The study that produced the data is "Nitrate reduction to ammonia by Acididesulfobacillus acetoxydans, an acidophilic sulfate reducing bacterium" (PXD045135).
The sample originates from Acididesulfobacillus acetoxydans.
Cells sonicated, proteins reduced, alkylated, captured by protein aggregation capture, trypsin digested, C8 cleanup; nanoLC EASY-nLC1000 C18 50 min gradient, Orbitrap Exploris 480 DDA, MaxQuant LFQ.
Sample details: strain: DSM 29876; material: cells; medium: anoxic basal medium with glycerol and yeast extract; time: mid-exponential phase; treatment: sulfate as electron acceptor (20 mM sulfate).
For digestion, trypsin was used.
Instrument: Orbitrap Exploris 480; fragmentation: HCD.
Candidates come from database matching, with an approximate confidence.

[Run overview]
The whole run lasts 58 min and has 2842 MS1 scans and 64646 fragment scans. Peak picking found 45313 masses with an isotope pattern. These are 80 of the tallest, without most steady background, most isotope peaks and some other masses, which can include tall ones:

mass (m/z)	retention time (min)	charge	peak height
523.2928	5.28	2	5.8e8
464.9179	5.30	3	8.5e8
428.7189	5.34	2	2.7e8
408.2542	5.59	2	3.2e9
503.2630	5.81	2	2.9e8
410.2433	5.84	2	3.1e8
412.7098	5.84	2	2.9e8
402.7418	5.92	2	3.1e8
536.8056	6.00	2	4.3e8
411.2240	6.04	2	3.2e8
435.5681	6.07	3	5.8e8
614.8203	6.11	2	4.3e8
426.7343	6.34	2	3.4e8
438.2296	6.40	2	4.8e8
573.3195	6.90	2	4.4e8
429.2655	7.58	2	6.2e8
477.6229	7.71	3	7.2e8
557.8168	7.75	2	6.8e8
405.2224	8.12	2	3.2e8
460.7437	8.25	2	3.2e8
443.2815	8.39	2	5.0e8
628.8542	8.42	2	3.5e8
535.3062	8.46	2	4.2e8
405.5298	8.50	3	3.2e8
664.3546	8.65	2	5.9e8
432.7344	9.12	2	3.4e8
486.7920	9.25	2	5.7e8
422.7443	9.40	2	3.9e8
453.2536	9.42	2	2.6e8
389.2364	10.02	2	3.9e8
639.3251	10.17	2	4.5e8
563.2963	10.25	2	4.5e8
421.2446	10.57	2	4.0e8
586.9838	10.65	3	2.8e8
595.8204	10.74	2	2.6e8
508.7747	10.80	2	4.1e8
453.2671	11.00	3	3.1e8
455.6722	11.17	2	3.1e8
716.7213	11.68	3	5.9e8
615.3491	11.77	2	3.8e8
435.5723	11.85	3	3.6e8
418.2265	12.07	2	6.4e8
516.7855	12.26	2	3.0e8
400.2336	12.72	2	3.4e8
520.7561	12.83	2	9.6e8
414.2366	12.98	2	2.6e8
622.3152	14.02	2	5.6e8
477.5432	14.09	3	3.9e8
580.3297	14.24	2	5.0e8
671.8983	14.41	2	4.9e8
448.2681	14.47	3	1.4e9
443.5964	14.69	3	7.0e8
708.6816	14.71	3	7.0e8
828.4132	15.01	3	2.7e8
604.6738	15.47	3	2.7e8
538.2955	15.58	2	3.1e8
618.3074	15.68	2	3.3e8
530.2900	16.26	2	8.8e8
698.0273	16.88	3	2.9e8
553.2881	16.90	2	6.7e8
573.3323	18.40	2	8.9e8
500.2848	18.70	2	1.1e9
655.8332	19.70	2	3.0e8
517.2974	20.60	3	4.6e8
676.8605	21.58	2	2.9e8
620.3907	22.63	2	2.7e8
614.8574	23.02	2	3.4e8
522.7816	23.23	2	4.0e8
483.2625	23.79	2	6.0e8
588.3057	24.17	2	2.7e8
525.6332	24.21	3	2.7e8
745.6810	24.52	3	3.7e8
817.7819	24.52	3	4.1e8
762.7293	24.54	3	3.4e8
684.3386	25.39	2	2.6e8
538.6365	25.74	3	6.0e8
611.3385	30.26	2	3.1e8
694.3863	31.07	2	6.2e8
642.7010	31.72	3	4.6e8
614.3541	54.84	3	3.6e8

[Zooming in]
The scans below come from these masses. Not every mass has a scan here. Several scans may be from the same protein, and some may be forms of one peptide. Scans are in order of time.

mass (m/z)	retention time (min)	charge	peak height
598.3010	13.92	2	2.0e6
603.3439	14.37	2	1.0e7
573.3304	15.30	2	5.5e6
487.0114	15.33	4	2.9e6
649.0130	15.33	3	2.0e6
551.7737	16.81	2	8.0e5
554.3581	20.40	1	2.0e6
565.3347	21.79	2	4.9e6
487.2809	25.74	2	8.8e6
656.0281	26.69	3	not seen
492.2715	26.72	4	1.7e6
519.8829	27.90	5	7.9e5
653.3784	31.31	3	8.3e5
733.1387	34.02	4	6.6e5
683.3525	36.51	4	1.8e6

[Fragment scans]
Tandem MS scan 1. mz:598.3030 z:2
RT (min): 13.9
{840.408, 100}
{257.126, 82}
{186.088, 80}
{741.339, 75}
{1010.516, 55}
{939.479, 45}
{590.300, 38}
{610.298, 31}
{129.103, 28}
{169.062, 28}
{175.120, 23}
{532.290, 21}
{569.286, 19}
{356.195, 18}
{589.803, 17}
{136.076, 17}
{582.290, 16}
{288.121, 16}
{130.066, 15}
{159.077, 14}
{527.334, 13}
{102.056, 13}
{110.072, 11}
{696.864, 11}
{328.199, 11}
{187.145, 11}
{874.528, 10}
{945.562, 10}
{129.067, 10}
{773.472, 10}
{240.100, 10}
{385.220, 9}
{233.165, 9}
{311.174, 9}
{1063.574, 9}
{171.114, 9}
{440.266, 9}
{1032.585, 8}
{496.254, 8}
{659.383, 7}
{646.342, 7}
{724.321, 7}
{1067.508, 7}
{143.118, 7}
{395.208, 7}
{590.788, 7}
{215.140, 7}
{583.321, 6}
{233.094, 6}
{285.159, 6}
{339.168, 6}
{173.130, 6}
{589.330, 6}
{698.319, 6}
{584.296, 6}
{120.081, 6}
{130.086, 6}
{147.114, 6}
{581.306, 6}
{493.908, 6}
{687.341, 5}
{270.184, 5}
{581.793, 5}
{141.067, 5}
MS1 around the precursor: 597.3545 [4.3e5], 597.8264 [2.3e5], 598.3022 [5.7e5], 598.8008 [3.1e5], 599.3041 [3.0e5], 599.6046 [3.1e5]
Fragment matches:
Imm-Y	136.076
internal-AV-28	143.118
b2-17	169.062
internal-AV	171.114
y1	175.120
b2	186.088
b3-17	240.100
b3	257.126
internal-AVV	270.184
a4	328.199
b4-17	339.168
b4	356.195
y3	395.208
y4	496.254
y5	610.298
y6	741.339
y7	840.408
y8	939.479
y9	1010.516
Possible sequences:
- GQAVVMNTYGR (0.99)

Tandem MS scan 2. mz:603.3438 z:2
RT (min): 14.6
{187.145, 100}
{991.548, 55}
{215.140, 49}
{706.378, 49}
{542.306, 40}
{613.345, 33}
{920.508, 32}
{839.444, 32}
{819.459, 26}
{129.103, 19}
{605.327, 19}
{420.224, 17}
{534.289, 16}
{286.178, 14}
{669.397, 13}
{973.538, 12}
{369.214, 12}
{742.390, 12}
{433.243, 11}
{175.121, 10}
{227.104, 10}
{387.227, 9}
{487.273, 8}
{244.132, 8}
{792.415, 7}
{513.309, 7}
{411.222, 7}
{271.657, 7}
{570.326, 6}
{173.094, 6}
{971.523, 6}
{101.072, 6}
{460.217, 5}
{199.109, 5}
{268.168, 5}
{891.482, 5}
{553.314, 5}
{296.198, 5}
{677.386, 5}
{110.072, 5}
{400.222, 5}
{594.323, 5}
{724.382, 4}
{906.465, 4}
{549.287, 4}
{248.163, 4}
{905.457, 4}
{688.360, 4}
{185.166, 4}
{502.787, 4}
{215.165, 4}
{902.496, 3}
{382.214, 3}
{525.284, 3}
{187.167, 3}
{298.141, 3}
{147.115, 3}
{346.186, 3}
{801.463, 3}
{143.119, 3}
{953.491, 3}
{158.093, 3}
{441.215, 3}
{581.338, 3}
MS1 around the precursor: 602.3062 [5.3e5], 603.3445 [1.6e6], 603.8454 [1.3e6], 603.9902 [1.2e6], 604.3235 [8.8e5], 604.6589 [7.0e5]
Fragment matches:
Imm-Q	101.072
y1-18	129.103
y1	147.115
internal-AT	173.094
a2	187.145
b2	215.140
y2	248.163
b3-18	268.168
b3	286.178
b4-18	369.214
b4	387.227
y4	433.243
y10-18^2+	487.273
y5	534.289
y6	605.327
y7-18	688.360
y7	706.378
y8	819.459
y9-18	902.496
y9	920.508
y10-18	973.538
y10	991.548
Possible sequences:
- TLATLTATGQTK (0.99)
Probably co-isolated: DGKVIGVTSNPEAPVNGR, 3+, precursor 603.99. Ions: y1 175.121, y3 346.186, b4 400.222, b5 513.309, y5 542.306, b6 570.326, y6 613.345, b7 669.397, y7 742.390, y8 839.444, y9 953.491, b10 971.523

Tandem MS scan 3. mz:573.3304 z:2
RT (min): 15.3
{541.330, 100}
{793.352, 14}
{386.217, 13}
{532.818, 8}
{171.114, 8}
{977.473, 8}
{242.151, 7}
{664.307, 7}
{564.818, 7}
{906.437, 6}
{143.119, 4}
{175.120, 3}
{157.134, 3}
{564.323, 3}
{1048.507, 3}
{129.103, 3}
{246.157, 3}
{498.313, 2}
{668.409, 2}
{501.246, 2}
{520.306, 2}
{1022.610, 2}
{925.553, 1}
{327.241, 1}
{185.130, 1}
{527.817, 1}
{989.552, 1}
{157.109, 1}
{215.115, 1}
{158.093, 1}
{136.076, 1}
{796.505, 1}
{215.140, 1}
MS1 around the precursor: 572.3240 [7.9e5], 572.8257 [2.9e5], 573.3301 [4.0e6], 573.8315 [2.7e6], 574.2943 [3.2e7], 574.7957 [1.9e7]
Fragment matches:
y1-18	157.109
y1-17	158.093
y1	175.120
y2-17	215.115
precursor-64^2+	541.330
precursor-18^2+	564.323
precursor-17^2+	564.818
b6	668.409
y9-64	925.553
y9	989.552
Possible sequences:
- RLVGLEM[+15.9949]VGR (0.90)
Probably co-isolated: VAAIEYDPNR, 2+, precursor 574.29. Ions: b2 171.114, b3 242.151, y3 386.217, y5 664.307, y6 793.352, y7 906.437, y8 977.473, y9 1048.507

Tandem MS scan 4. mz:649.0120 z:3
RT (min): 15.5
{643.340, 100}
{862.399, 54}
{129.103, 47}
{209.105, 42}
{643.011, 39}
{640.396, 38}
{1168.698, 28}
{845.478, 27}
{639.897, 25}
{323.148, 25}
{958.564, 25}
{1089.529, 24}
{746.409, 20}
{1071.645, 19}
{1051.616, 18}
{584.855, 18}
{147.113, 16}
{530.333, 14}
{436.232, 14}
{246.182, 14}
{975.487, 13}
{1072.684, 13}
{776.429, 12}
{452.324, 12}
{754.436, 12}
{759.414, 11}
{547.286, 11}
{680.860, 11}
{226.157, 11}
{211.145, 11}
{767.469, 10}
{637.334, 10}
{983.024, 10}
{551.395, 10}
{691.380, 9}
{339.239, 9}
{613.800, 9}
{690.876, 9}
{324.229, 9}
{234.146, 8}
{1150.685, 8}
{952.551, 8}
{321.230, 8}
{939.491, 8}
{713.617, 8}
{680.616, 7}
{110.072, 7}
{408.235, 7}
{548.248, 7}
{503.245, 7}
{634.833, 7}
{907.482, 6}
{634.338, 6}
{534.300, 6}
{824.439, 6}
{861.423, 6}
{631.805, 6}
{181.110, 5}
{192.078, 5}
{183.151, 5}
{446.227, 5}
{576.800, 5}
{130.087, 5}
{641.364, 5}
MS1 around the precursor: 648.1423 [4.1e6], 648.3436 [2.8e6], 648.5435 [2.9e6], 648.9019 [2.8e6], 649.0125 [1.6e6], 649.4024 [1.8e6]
Fragment matches:
Imm-H	110.072
y9^2+	534.300
y5	547.286
b5-17	548.248
y11^2+	634.338
precursor-18^3+	643.011
precursor-17^3+	643.340
y12^2+	690.876
y12^2+ iso1	691.380
y13^2+	759.414
y7	776.429
b8-17	861.423
y8	939.491
Possible sequences:
- QGLEHLAEKYKTGESVR (0.90)
Probably co-isolated: KPLLVTDQGVVK, 2+, precursor 648.90. Ions: y1 147.113, b2 226.157, y2 246.182, b3 339.239, b4 452.324, y5 530.333, b5 551.395, y7 746.409, b7 767.469, y8 845.478, b9 952.551, y9 958.564, b10 1051.616, y10 1071.645, b11 1150.685, y11 1168.698

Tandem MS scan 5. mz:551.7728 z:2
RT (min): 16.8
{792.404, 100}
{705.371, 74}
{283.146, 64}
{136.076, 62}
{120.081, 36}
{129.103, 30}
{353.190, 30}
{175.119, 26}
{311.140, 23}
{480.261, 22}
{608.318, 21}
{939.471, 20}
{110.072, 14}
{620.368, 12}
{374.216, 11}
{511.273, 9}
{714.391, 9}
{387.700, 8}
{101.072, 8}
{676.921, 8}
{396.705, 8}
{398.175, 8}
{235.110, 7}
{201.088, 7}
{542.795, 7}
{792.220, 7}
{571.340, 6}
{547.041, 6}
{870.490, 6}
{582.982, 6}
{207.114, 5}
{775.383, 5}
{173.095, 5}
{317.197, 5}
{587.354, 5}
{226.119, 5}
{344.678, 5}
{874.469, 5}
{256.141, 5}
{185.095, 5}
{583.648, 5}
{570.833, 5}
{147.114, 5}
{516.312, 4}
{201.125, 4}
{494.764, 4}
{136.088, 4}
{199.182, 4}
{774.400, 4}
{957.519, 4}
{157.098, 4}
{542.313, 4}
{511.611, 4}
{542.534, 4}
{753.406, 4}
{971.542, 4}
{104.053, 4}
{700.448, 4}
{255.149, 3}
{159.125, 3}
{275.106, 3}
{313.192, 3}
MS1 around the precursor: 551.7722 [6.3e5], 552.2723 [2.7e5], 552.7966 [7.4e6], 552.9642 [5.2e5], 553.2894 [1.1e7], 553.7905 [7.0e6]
Fragment matches:
Imm-Q	101.072
Imm-F	120.081
Imm-Y	136.076
internal-SP-28	157.098
y1	175.119
internal-SP	185.095
internal-FS-28	207.114
internal-PQ	226.119
internal-FS	235.110
a2	283.146
b2	311.140
y3	317.197
y6-17^2+	344.678
y6^2+	353.190
y7-18^2+	387.700
y7^2+	396.705
b3	398.175
y4	480.261
y5	608.318
y6	705.371
y7-18	774.400
y7-17	775.383
y7	792.404
y8	939.471
Possible sequences:
- YFSPQYAAR (0.99)

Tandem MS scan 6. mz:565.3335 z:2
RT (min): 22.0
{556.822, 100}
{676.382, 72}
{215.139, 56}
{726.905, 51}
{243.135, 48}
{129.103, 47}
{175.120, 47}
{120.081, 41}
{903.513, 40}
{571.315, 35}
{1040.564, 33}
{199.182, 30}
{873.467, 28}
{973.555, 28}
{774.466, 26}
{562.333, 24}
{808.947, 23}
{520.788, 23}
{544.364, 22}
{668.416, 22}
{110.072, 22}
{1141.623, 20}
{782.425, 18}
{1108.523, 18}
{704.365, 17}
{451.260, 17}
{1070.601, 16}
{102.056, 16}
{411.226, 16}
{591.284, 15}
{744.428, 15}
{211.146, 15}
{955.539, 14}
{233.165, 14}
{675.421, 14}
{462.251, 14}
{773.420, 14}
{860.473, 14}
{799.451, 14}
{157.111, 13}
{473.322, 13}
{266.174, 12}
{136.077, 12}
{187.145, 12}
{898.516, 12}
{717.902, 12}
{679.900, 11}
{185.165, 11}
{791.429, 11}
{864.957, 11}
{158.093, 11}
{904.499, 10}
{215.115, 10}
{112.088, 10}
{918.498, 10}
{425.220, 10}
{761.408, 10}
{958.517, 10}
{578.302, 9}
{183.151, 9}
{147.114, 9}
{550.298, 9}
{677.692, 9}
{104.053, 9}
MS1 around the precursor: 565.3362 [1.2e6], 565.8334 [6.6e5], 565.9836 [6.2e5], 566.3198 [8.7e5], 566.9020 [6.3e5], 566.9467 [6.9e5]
Against scan 3, this peptide measures about 15.99 Da lighter. The peaks in common include that scan's b6 and y1. Moved by the same mass: scan 3's y9 to 973.555.
Fragment matches:
Imm-E	102.056
Imm-M	104.053
Imm-R-17	112.088
y1-18	157.111
y1-17	158.093
y1	175.120
y2-17	215.115
y4	462.251
precursor-17^2+	556.822
y5	591.284
b6	668.416
y6	704.365
y7	761.408
b7-17	782.425
b7	799.451
y8	860.473
b8	898.516
b9	955.539
y9	973.555
Possible sequences:
- RLVGLEMVGR (0.99)

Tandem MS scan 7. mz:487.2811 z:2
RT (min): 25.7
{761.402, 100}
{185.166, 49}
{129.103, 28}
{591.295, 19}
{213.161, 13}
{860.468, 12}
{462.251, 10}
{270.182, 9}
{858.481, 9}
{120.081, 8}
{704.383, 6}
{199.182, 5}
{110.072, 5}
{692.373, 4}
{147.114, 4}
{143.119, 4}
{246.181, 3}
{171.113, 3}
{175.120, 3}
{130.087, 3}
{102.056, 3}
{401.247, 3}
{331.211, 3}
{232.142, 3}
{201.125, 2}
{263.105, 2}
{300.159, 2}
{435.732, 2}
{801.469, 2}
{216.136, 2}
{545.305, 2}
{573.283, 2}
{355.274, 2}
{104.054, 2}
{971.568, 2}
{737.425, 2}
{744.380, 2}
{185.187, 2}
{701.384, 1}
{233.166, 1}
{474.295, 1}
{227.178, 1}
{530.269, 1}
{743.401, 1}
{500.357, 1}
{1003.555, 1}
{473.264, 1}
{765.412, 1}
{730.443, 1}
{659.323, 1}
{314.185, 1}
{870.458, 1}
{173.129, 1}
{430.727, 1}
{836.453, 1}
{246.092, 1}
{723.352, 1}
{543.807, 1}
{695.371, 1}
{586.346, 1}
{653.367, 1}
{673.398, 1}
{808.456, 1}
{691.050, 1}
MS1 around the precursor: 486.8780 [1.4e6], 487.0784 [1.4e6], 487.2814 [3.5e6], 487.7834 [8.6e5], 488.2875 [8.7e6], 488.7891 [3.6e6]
Relative to scan 6, the neutral mass is about 156.10 Da lighter. Shared peaks include that scan's y1, y4, y5, y7 and y8.
Fragment matches:
Imm-E	102.056
Imm-M	104.054
internal-GL-28	143.119
internal-GL	171.113
y1	175.120
a2	185.166
b2	213.161
y2	232.142
b3	270.182
internal-GLE	300.159
y3-17	314.185
y3	331.211
y4	462.251
y5-18	573.283
y5	591.295
y6	704.383
y7-17	744.380
y7	761.402
y8	860.468
Possible sequences:
- LVGLEMVGR (0.99)

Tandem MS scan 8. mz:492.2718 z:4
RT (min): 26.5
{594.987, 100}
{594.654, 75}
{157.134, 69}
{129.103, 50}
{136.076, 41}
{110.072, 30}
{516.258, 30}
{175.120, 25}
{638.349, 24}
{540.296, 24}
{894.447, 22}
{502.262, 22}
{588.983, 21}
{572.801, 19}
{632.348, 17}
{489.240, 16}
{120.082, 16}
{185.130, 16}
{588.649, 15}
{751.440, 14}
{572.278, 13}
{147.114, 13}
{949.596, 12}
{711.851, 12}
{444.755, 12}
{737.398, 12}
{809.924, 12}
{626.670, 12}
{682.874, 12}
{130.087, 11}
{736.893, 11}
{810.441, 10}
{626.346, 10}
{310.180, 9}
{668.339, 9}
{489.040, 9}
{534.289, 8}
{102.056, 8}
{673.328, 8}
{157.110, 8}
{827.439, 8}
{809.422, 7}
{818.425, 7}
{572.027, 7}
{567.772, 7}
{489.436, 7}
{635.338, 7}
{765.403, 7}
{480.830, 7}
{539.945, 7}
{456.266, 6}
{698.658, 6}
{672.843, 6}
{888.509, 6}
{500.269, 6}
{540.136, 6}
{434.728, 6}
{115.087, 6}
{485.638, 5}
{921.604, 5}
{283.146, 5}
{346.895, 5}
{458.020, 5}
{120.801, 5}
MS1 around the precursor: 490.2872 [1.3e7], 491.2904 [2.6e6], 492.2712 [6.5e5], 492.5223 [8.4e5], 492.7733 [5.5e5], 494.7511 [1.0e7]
Fragment matches:
Imm-E	102.056
Imm-H	110.072
Imm-F	120.082
y1-18	129.103
y1-17	130.087
Imm-Y	136.076
y1	147.114
a2	157.134
b2	185.130
y2	310.180
y7^2+	444.755
y8-18^2+	500.269
y13^3+	540.296
y14^3+	594.654
y14^3+ iso1	594.987
y15^3+	632.348
y5	638.349
y6	751.440
b7-18	818.425
y7	888.509
Possible sequences:
- ALYFRQGLEHLAEKYK (0.99)

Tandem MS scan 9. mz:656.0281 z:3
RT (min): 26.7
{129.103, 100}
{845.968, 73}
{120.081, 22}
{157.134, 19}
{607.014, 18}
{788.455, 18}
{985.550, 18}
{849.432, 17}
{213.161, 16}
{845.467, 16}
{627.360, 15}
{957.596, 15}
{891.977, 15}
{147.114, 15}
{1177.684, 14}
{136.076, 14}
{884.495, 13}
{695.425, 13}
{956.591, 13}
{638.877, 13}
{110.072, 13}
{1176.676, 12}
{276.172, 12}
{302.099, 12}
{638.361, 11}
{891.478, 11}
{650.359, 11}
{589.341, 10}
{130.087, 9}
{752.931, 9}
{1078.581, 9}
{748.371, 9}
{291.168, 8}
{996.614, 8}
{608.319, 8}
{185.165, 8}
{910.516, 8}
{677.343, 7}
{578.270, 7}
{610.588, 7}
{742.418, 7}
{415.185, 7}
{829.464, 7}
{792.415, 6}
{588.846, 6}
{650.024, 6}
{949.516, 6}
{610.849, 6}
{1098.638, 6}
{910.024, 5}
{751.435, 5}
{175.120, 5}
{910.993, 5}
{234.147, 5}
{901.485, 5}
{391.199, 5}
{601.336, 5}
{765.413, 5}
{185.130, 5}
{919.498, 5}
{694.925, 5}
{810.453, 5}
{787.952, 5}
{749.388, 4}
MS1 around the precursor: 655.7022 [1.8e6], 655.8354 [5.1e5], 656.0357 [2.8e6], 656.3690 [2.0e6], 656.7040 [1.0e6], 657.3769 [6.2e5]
The same neutral mass as scan 8, in a different charge state and at about the same time. The peaks in common include scan 8's b2, y1, y5 and y6.
Fragment matches:
Imm-H	110.072
Imm-F	120.081
y1-18	129.103
y1-17	130.087
Imm-Y	136.076
y1	147.114
a2	157.134
b2	185.130
b10^2+	608.319
y5	638.361
precursor-18^3+	650.024
precursor-17^3+	650.359
y6	751.435
y14^2+	891.478
y14^2+ iso1	891.977
b15-18^2+	901.485
b8	949.516
b9	1078.581
Possible sequences:
- ALYFRQGLEHLAEKYK (0.90)
Probably co-isolated: FKDADLVGYPLRVTVGSK, 3+, precursor 655.70. Ions: y2 234.147, b2 276.172, y3 291.168, b3 391.199, y9 956.591, y11 1176.676

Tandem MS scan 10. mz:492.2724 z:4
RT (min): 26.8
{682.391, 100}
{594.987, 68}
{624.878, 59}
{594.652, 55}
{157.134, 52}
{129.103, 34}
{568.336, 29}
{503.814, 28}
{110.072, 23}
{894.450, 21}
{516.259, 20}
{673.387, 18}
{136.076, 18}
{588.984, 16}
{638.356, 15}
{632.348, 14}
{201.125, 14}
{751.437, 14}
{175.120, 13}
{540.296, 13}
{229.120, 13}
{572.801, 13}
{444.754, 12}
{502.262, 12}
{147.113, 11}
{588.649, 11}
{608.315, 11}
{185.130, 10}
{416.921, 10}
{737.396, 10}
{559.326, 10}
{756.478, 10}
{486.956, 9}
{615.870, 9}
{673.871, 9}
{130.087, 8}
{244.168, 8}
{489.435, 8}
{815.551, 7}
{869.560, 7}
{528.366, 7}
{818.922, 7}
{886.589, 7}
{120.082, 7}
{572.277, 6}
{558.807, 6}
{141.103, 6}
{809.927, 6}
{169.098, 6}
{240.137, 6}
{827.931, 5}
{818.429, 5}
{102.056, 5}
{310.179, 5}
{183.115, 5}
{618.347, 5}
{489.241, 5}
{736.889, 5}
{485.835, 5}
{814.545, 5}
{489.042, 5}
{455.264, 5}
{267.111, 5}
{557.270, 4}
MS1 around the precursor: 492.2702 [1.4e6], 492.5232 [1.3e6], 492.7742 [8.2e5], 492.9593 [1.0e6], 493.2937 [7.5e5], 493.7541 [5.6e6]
The same neutral mass as scan 9, in a different charge state and at about the same time. Recurring here: scan 9's b2, b10^2+, y1, y5 and y6.
Fragment matches:
Imm-E	102.056
Imm-H	110.072
Imm-F	120.082
y1-18	129.103
y1-17	130.087
Imm-Y	136.076
y1	147.113
a2	157.134
b2	185.130
y2	310.179
y7^2+	444.754
y13^3+	540.296
y14^3+	594.652
y14^3+ iso1	594.987
b10^2+	608.315
y15^3+	632.348
y5	638.356
y6	751.437
b7-18	818.429
Possible sequences:
- ALYFRQGLEHLAEKYK (0.99)

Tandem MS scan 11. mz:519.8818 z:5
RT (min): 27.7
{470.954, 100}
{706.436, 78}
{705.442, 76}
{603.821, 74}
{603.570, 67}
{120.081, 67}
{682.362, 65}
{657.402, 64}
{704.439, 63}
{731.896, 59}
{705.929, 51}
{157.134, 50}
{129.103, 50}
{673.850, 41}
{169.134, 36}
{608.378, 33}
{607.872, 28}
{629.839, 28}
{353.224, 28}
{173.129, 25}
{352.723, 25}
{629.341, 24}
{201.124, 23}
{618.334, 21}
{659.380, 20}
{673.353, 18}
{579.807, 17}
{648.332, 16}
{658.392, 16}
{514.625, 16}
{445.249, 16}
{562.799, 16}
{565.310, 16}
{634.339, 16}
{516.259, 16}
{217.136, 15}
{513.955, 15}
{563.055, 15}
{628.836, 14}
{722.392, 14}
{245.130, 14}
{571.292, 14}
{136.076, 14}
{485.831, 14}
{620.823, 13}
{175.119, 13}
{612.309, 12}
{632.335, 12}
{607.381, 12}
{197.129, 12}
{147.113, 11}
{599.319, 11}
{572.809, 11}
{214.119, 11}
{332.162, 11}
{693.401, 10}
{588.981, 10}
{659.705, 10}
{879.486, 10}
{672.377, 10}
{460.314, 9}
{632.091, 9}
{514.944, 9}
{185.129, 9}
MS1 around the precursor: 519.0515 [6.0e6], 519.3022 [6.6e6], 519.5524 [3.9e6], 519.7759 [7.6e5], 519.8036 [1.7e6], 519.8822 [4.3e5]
Fragment matches:
Imm-F	120.081
Imm-Y	136.076
a2	157.134
y1	175.119
b2	185.129
b10-18^2+	599.319
y11^2+	634.339
y6	648.332
y12-17^2+	682.362
Possible sequences:
- ALYFRQGLEHLAEKYKTGESVR (0.60)
- another sequence or form (0.40)

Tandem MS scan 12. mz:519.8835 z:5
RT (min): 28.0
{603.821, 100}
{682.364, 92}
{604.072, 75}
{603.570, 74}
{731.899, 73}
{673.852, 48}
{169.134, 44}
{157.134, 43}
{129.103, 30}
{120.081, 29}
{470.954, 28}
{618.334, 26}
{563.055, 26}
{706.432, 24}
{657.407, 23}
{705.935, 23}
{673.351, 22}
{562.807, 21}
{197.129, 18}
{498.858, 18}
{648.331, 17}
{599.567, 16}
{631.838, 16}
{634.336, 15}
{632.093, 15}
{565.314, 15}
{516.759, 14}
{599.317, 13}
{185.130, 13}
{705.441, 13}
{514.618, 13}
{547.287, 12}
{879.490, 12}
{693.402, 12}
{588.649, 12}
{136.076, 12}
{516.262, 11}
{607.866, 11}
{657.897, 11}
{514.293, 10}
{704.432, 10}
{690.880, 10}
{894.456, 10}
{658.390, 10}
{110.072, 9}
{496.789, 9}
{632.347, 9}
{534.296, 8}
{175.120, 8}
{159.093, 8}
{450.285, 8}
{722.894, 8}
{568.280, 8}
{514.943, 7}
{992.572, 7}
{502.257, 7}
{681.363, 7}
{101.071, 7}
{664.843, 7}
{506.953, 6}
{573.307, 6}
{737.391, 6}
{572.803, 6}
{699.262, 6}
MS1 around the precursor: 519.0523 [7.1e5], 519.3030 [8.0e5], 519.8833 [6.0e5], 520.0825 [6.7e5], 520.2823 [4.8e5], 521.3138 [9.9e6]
Against scan 4, the neutral mass is about 650.37 Da heavier. The peaks in common include scan 4's y5, y9^2+, y11^2+ and y12^2+.
Fragment matches:
Imm-Q	101.071
Imm-H	110.072
Imm-F	120.081
Imm-Y	136.076
a2	157.134
y1	175.120
b2	185.130
y9^2+	534.296
y5	547.287
b10-18^2+	599.317
y11^2+	634.336
y6	648.331
y12-17^2+	682.364
y12^2+	690.880
Possible sequences:
- ALYFRQGLEHLAEKYKTGESVR (0.90)

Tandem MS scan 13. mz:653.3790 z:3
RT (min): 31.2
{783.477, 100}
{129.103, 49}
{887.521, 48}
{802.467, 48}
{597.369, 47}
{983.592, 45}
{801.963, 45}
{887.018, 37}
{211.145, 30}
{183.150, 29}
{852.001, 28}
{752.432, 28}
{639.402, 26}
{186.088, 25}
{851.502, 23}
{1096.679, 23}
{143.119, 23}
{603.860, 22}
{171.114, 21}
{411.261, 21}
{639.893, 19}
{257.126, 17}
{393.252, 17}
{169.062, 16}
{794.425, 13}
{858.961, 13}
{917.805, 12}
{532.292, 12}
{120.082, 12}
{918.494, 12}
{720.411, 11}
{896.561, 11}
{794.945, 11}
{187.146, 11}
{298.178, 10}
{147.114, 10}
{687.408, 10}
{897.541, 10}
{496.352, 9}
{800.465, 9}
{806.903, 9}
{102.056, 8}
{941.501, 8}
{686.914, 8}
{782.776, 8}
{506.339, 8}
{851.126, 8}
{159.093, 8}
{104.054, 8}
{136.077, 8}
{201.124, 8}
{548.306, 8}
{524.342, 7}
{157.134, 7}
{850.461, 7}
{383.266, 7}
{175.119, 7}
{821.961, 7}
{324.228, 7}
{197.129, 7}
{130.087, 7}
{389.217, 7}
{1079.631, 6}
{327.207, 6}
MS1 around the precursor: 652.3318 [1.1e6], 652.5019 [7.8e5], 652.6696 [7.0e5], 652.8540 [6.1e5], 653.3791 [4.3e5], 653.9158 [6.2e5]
Against scan 1, the neutral mass is about 762.52 Da heavier. Recurring here: scan 1's b2, b3 and y1.
Fragment matches:
Imm-M	104.054
Imm-Y	136.077
b2-17	169.062
y1	175.119
b2	186.088
b3	257.126
y12^2+	686.914
y13^2+	752.432
y14^2+	801.963
y14^2+ iso1	802.467
y15^2+	851.502
y15^2+ iso1	852.001
y16^2+	887.018
y16^2+ iso1	887.521
Possible sequences:
- GQAVVMNTYGRLPLALVR (0.90)
Probably co-isolated: LPLSLPVVVAGNK, 2+, precursor 653.92. Ions: y1 147.114, b2 211.145, b3 324.228, y4 389.217, b4 411.261, y8 783.477, y9 896.561, y10 983.592, y11 1096.679

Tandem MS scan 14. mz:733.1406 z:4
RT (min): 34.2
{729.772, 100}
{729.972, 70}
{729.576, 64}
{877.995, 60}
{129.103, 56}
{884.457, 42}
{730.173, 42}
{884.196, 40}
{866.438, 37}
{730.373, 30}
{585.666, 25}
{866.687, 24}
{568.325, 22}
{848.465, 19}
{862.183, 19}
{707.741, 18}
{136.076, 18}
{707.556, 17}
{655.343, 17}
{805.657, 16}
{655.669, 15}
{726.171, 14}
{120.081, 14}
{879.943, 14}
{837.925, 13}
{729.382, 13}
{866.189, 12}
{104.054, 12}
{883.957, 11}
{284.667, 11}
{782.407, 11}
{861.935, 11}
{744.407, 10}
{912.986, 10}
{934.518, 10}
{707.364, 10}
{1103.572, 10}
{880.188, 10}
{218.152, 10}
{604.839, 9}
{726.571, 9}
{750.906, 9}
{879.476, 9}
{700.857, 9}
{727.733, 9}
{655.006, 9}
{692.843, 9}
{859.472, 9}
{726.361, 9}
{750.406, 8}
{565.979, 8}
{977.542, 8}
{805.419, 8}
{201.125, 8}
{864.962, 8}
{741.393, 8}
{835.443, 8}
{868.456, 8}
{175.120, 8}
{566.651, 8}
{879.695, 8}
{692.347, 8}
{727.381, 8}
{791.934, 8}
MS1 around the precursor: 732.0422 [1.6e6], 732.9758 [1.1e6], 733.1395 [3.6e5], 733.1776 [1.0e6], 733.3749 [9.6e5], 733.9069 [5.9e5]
Fragment matches:
Imm-M	104.054
Imm-F	120.081
Imm-Y	136.076
y1	175.120
y15^3+	565.979
y11^2+	604.839
y13-18^2+	741.393
y13^2+	750.406
y13^2+ iso1	750.906
y15^2+	848.465
y7	868.456
b10	1103.572
Possible sequences:
- AKVIDFGGWEMPVQYAGVIEEHKAVR (0.60)
- another sequence or form (0.40)

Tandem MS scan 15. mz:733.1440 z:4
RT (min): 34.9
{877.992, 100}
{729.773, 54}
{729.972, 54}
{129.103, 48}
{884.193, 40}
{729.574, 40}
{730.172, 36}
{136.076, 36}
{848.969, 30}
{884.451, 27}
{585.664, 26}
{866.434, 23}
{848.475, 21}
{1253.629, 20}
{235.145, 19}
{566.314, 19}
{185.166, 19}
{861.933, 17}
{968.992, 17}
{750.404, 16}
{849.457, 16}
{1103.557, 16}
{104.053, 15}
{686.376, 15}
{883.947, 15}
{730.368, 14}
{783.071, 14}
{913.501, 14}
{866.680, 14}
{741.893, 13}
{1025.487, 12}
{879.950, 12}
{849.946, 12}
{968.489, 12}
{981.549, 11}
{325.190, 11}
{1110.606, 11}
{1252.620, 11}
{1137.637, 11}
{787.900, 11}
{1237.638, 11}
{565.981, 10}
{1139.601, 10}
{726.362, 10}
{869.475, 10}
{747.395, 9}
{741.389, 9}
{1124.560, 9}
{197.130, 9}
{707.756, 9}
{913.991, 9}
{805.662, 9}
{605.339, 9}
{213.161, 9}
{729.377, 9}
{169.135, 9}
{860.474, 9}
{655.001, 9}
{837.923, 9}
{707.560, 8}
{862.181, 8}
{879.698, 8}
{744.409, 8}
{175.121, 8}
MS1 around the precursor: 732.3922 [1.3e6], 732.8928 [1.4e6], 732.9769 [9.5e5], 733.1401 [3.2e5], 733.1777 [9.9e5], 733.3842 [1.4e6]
Fragment matches:
Imm-M	104.053
Imm-Y	136.076
y1	175.121
y15^3+	565.981
y15^3+ iso1	566.314
y12^2+	686.376
y13-18^2+	741.389
y13-17^2+	741.893
y13^2+	750.404
y15^2+	848.475
y16^2+	913.991
y8	981.549
b10	1103.557
y10	1137.637
Possible sequences:
- AKVIDFGGWEMPVQYAGVIEEHKAVR (0.90)

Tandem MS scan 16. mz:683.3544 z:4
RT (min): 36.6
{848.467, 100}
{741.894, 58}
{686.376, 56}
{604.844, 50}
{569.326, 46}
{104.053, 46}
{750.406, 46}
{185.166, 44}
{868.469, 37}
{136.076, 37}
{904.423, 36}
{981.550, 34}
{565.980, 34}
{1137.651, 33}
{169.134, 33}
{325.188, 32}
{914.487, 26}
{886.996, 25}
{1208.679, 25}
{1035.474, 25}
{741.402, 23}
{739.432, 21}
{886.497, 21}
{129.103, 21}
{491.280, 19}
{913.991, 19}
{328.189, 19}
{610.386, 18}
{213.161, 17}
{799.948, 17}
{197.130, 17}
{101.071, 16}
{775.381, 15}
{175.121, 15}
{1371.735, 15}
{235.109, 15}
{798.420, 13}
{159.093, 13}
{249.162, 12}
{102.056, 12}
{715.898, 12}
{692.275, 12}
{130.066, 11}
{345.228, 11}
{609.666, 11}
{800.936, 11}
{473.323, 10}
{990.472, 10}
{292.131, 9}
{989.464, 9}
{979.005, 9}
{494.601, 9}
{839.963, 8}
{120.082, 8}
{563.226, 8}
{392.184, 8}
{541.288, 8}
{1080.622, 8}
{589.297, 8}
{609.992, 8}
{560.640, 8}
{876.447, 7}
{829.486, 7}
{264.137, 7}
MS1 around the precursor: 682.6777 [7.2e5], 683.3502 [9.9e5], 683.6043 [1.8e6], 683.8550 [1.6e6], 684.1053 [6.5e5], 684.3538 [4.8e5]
Relative to scan 15, the neutral mass is about 199.16 Da lighter. Shared peaks include scan 15's y1, y8, y10, y12^2+, y13^2+, y15^2+, y15^3+ and y16^2+.
Fragment matches:
Imm-Q	101.071
Imm-E	102.056
Imm-M	104.053
Imm-F	120.082
Imm-Y	136.076
Imm-W	159.093
internal-PV-28	169.134
y1	175.121
a2	185.166
internal-PV	197.130
b2	213.161
internal-YA	235.109
internal-QY-28	264.137
internal-QY	292.131
internal-PVQ	325.188
b3	328.189
y3	345.228
y4	473.323
y8^2+	491.280
y15^3+	565.980
y10^2+	569.326
b6	589.297
y11^2+	604.844
y16^3+	609.666
y5	610.386
y12^2+	686.376
y6	739.432
y13-18^2+	741.402
y13-17^2+	741.894
y13^2+	750.406
b7	775.381
y14^2+	799.948
y15-17^2+	839.963
y15^2+	848.467
y7	868.469
b8	904.423
y16^2+	913.991
y16^2+ iso1	914.487
y8	981.550
b9	1035.474
y9	1080.622
y10	1137.651
y11	1208.679
y12	1371.735
Possible sequences:
- VIDFGGWEMPVQYAGVIEEHKAVR (0.99)

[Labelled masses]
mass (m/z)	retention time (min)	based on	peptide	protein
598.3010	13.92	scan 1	GQAVVMNTYGR	argD
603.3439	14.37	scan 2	TLATLTATGQTK	argD
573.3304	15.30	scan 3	RLVGLEM[+15.9949]VGR	gcvT
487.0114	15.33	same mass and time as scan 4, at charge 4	QGLEHLAEKYKTGESVR	argD
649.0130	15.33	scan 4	QGLEHLAEKYKTGESVR	argD
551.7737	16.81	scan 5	YFSPQYAAR	gcvT
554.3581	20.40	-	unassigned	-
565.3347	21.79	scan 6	RLVGLEMVGR	gcvT
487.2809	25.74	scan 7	LVGLEMVGR	gcvT
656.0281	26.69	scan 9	ALYFRQGLEHLAEKYK	argD
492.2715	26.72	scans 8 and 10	ALYFRQGLEHLAEKYK	argD
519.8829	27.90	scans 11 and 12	ALYFRQGLEHLAEKYKTGESVR	argD
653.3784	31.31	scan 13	GQAVVMNTYGRLPLALVR	argD
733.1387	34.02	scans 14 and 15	AKVIDFGGWEMPVQYAGVIEEHKAVR	gcvT
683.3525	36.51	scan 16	VIDFGGWEMPVQYAGVIEEHKAVR	gcvT

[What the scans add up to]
- Scans 1, 2, 4, 8, 9, 10, 12 and 13: 6 peptides of Acetylornithine aminotransferase (argD, A0A8S0W224). These scans cover residues 14-31, 146-157 and 316-337 of its 402 residues. Scan 11 may belong here too.
- Scans 3, 5, 6, 7, 15 and 16: 5 peptides of Aminomethyltransferase (gcvT, A0A8S0WQU4). These scans cover residues 18-43, 200-208 and 291-300 of its 374 residues. Scan 14 may belong here too.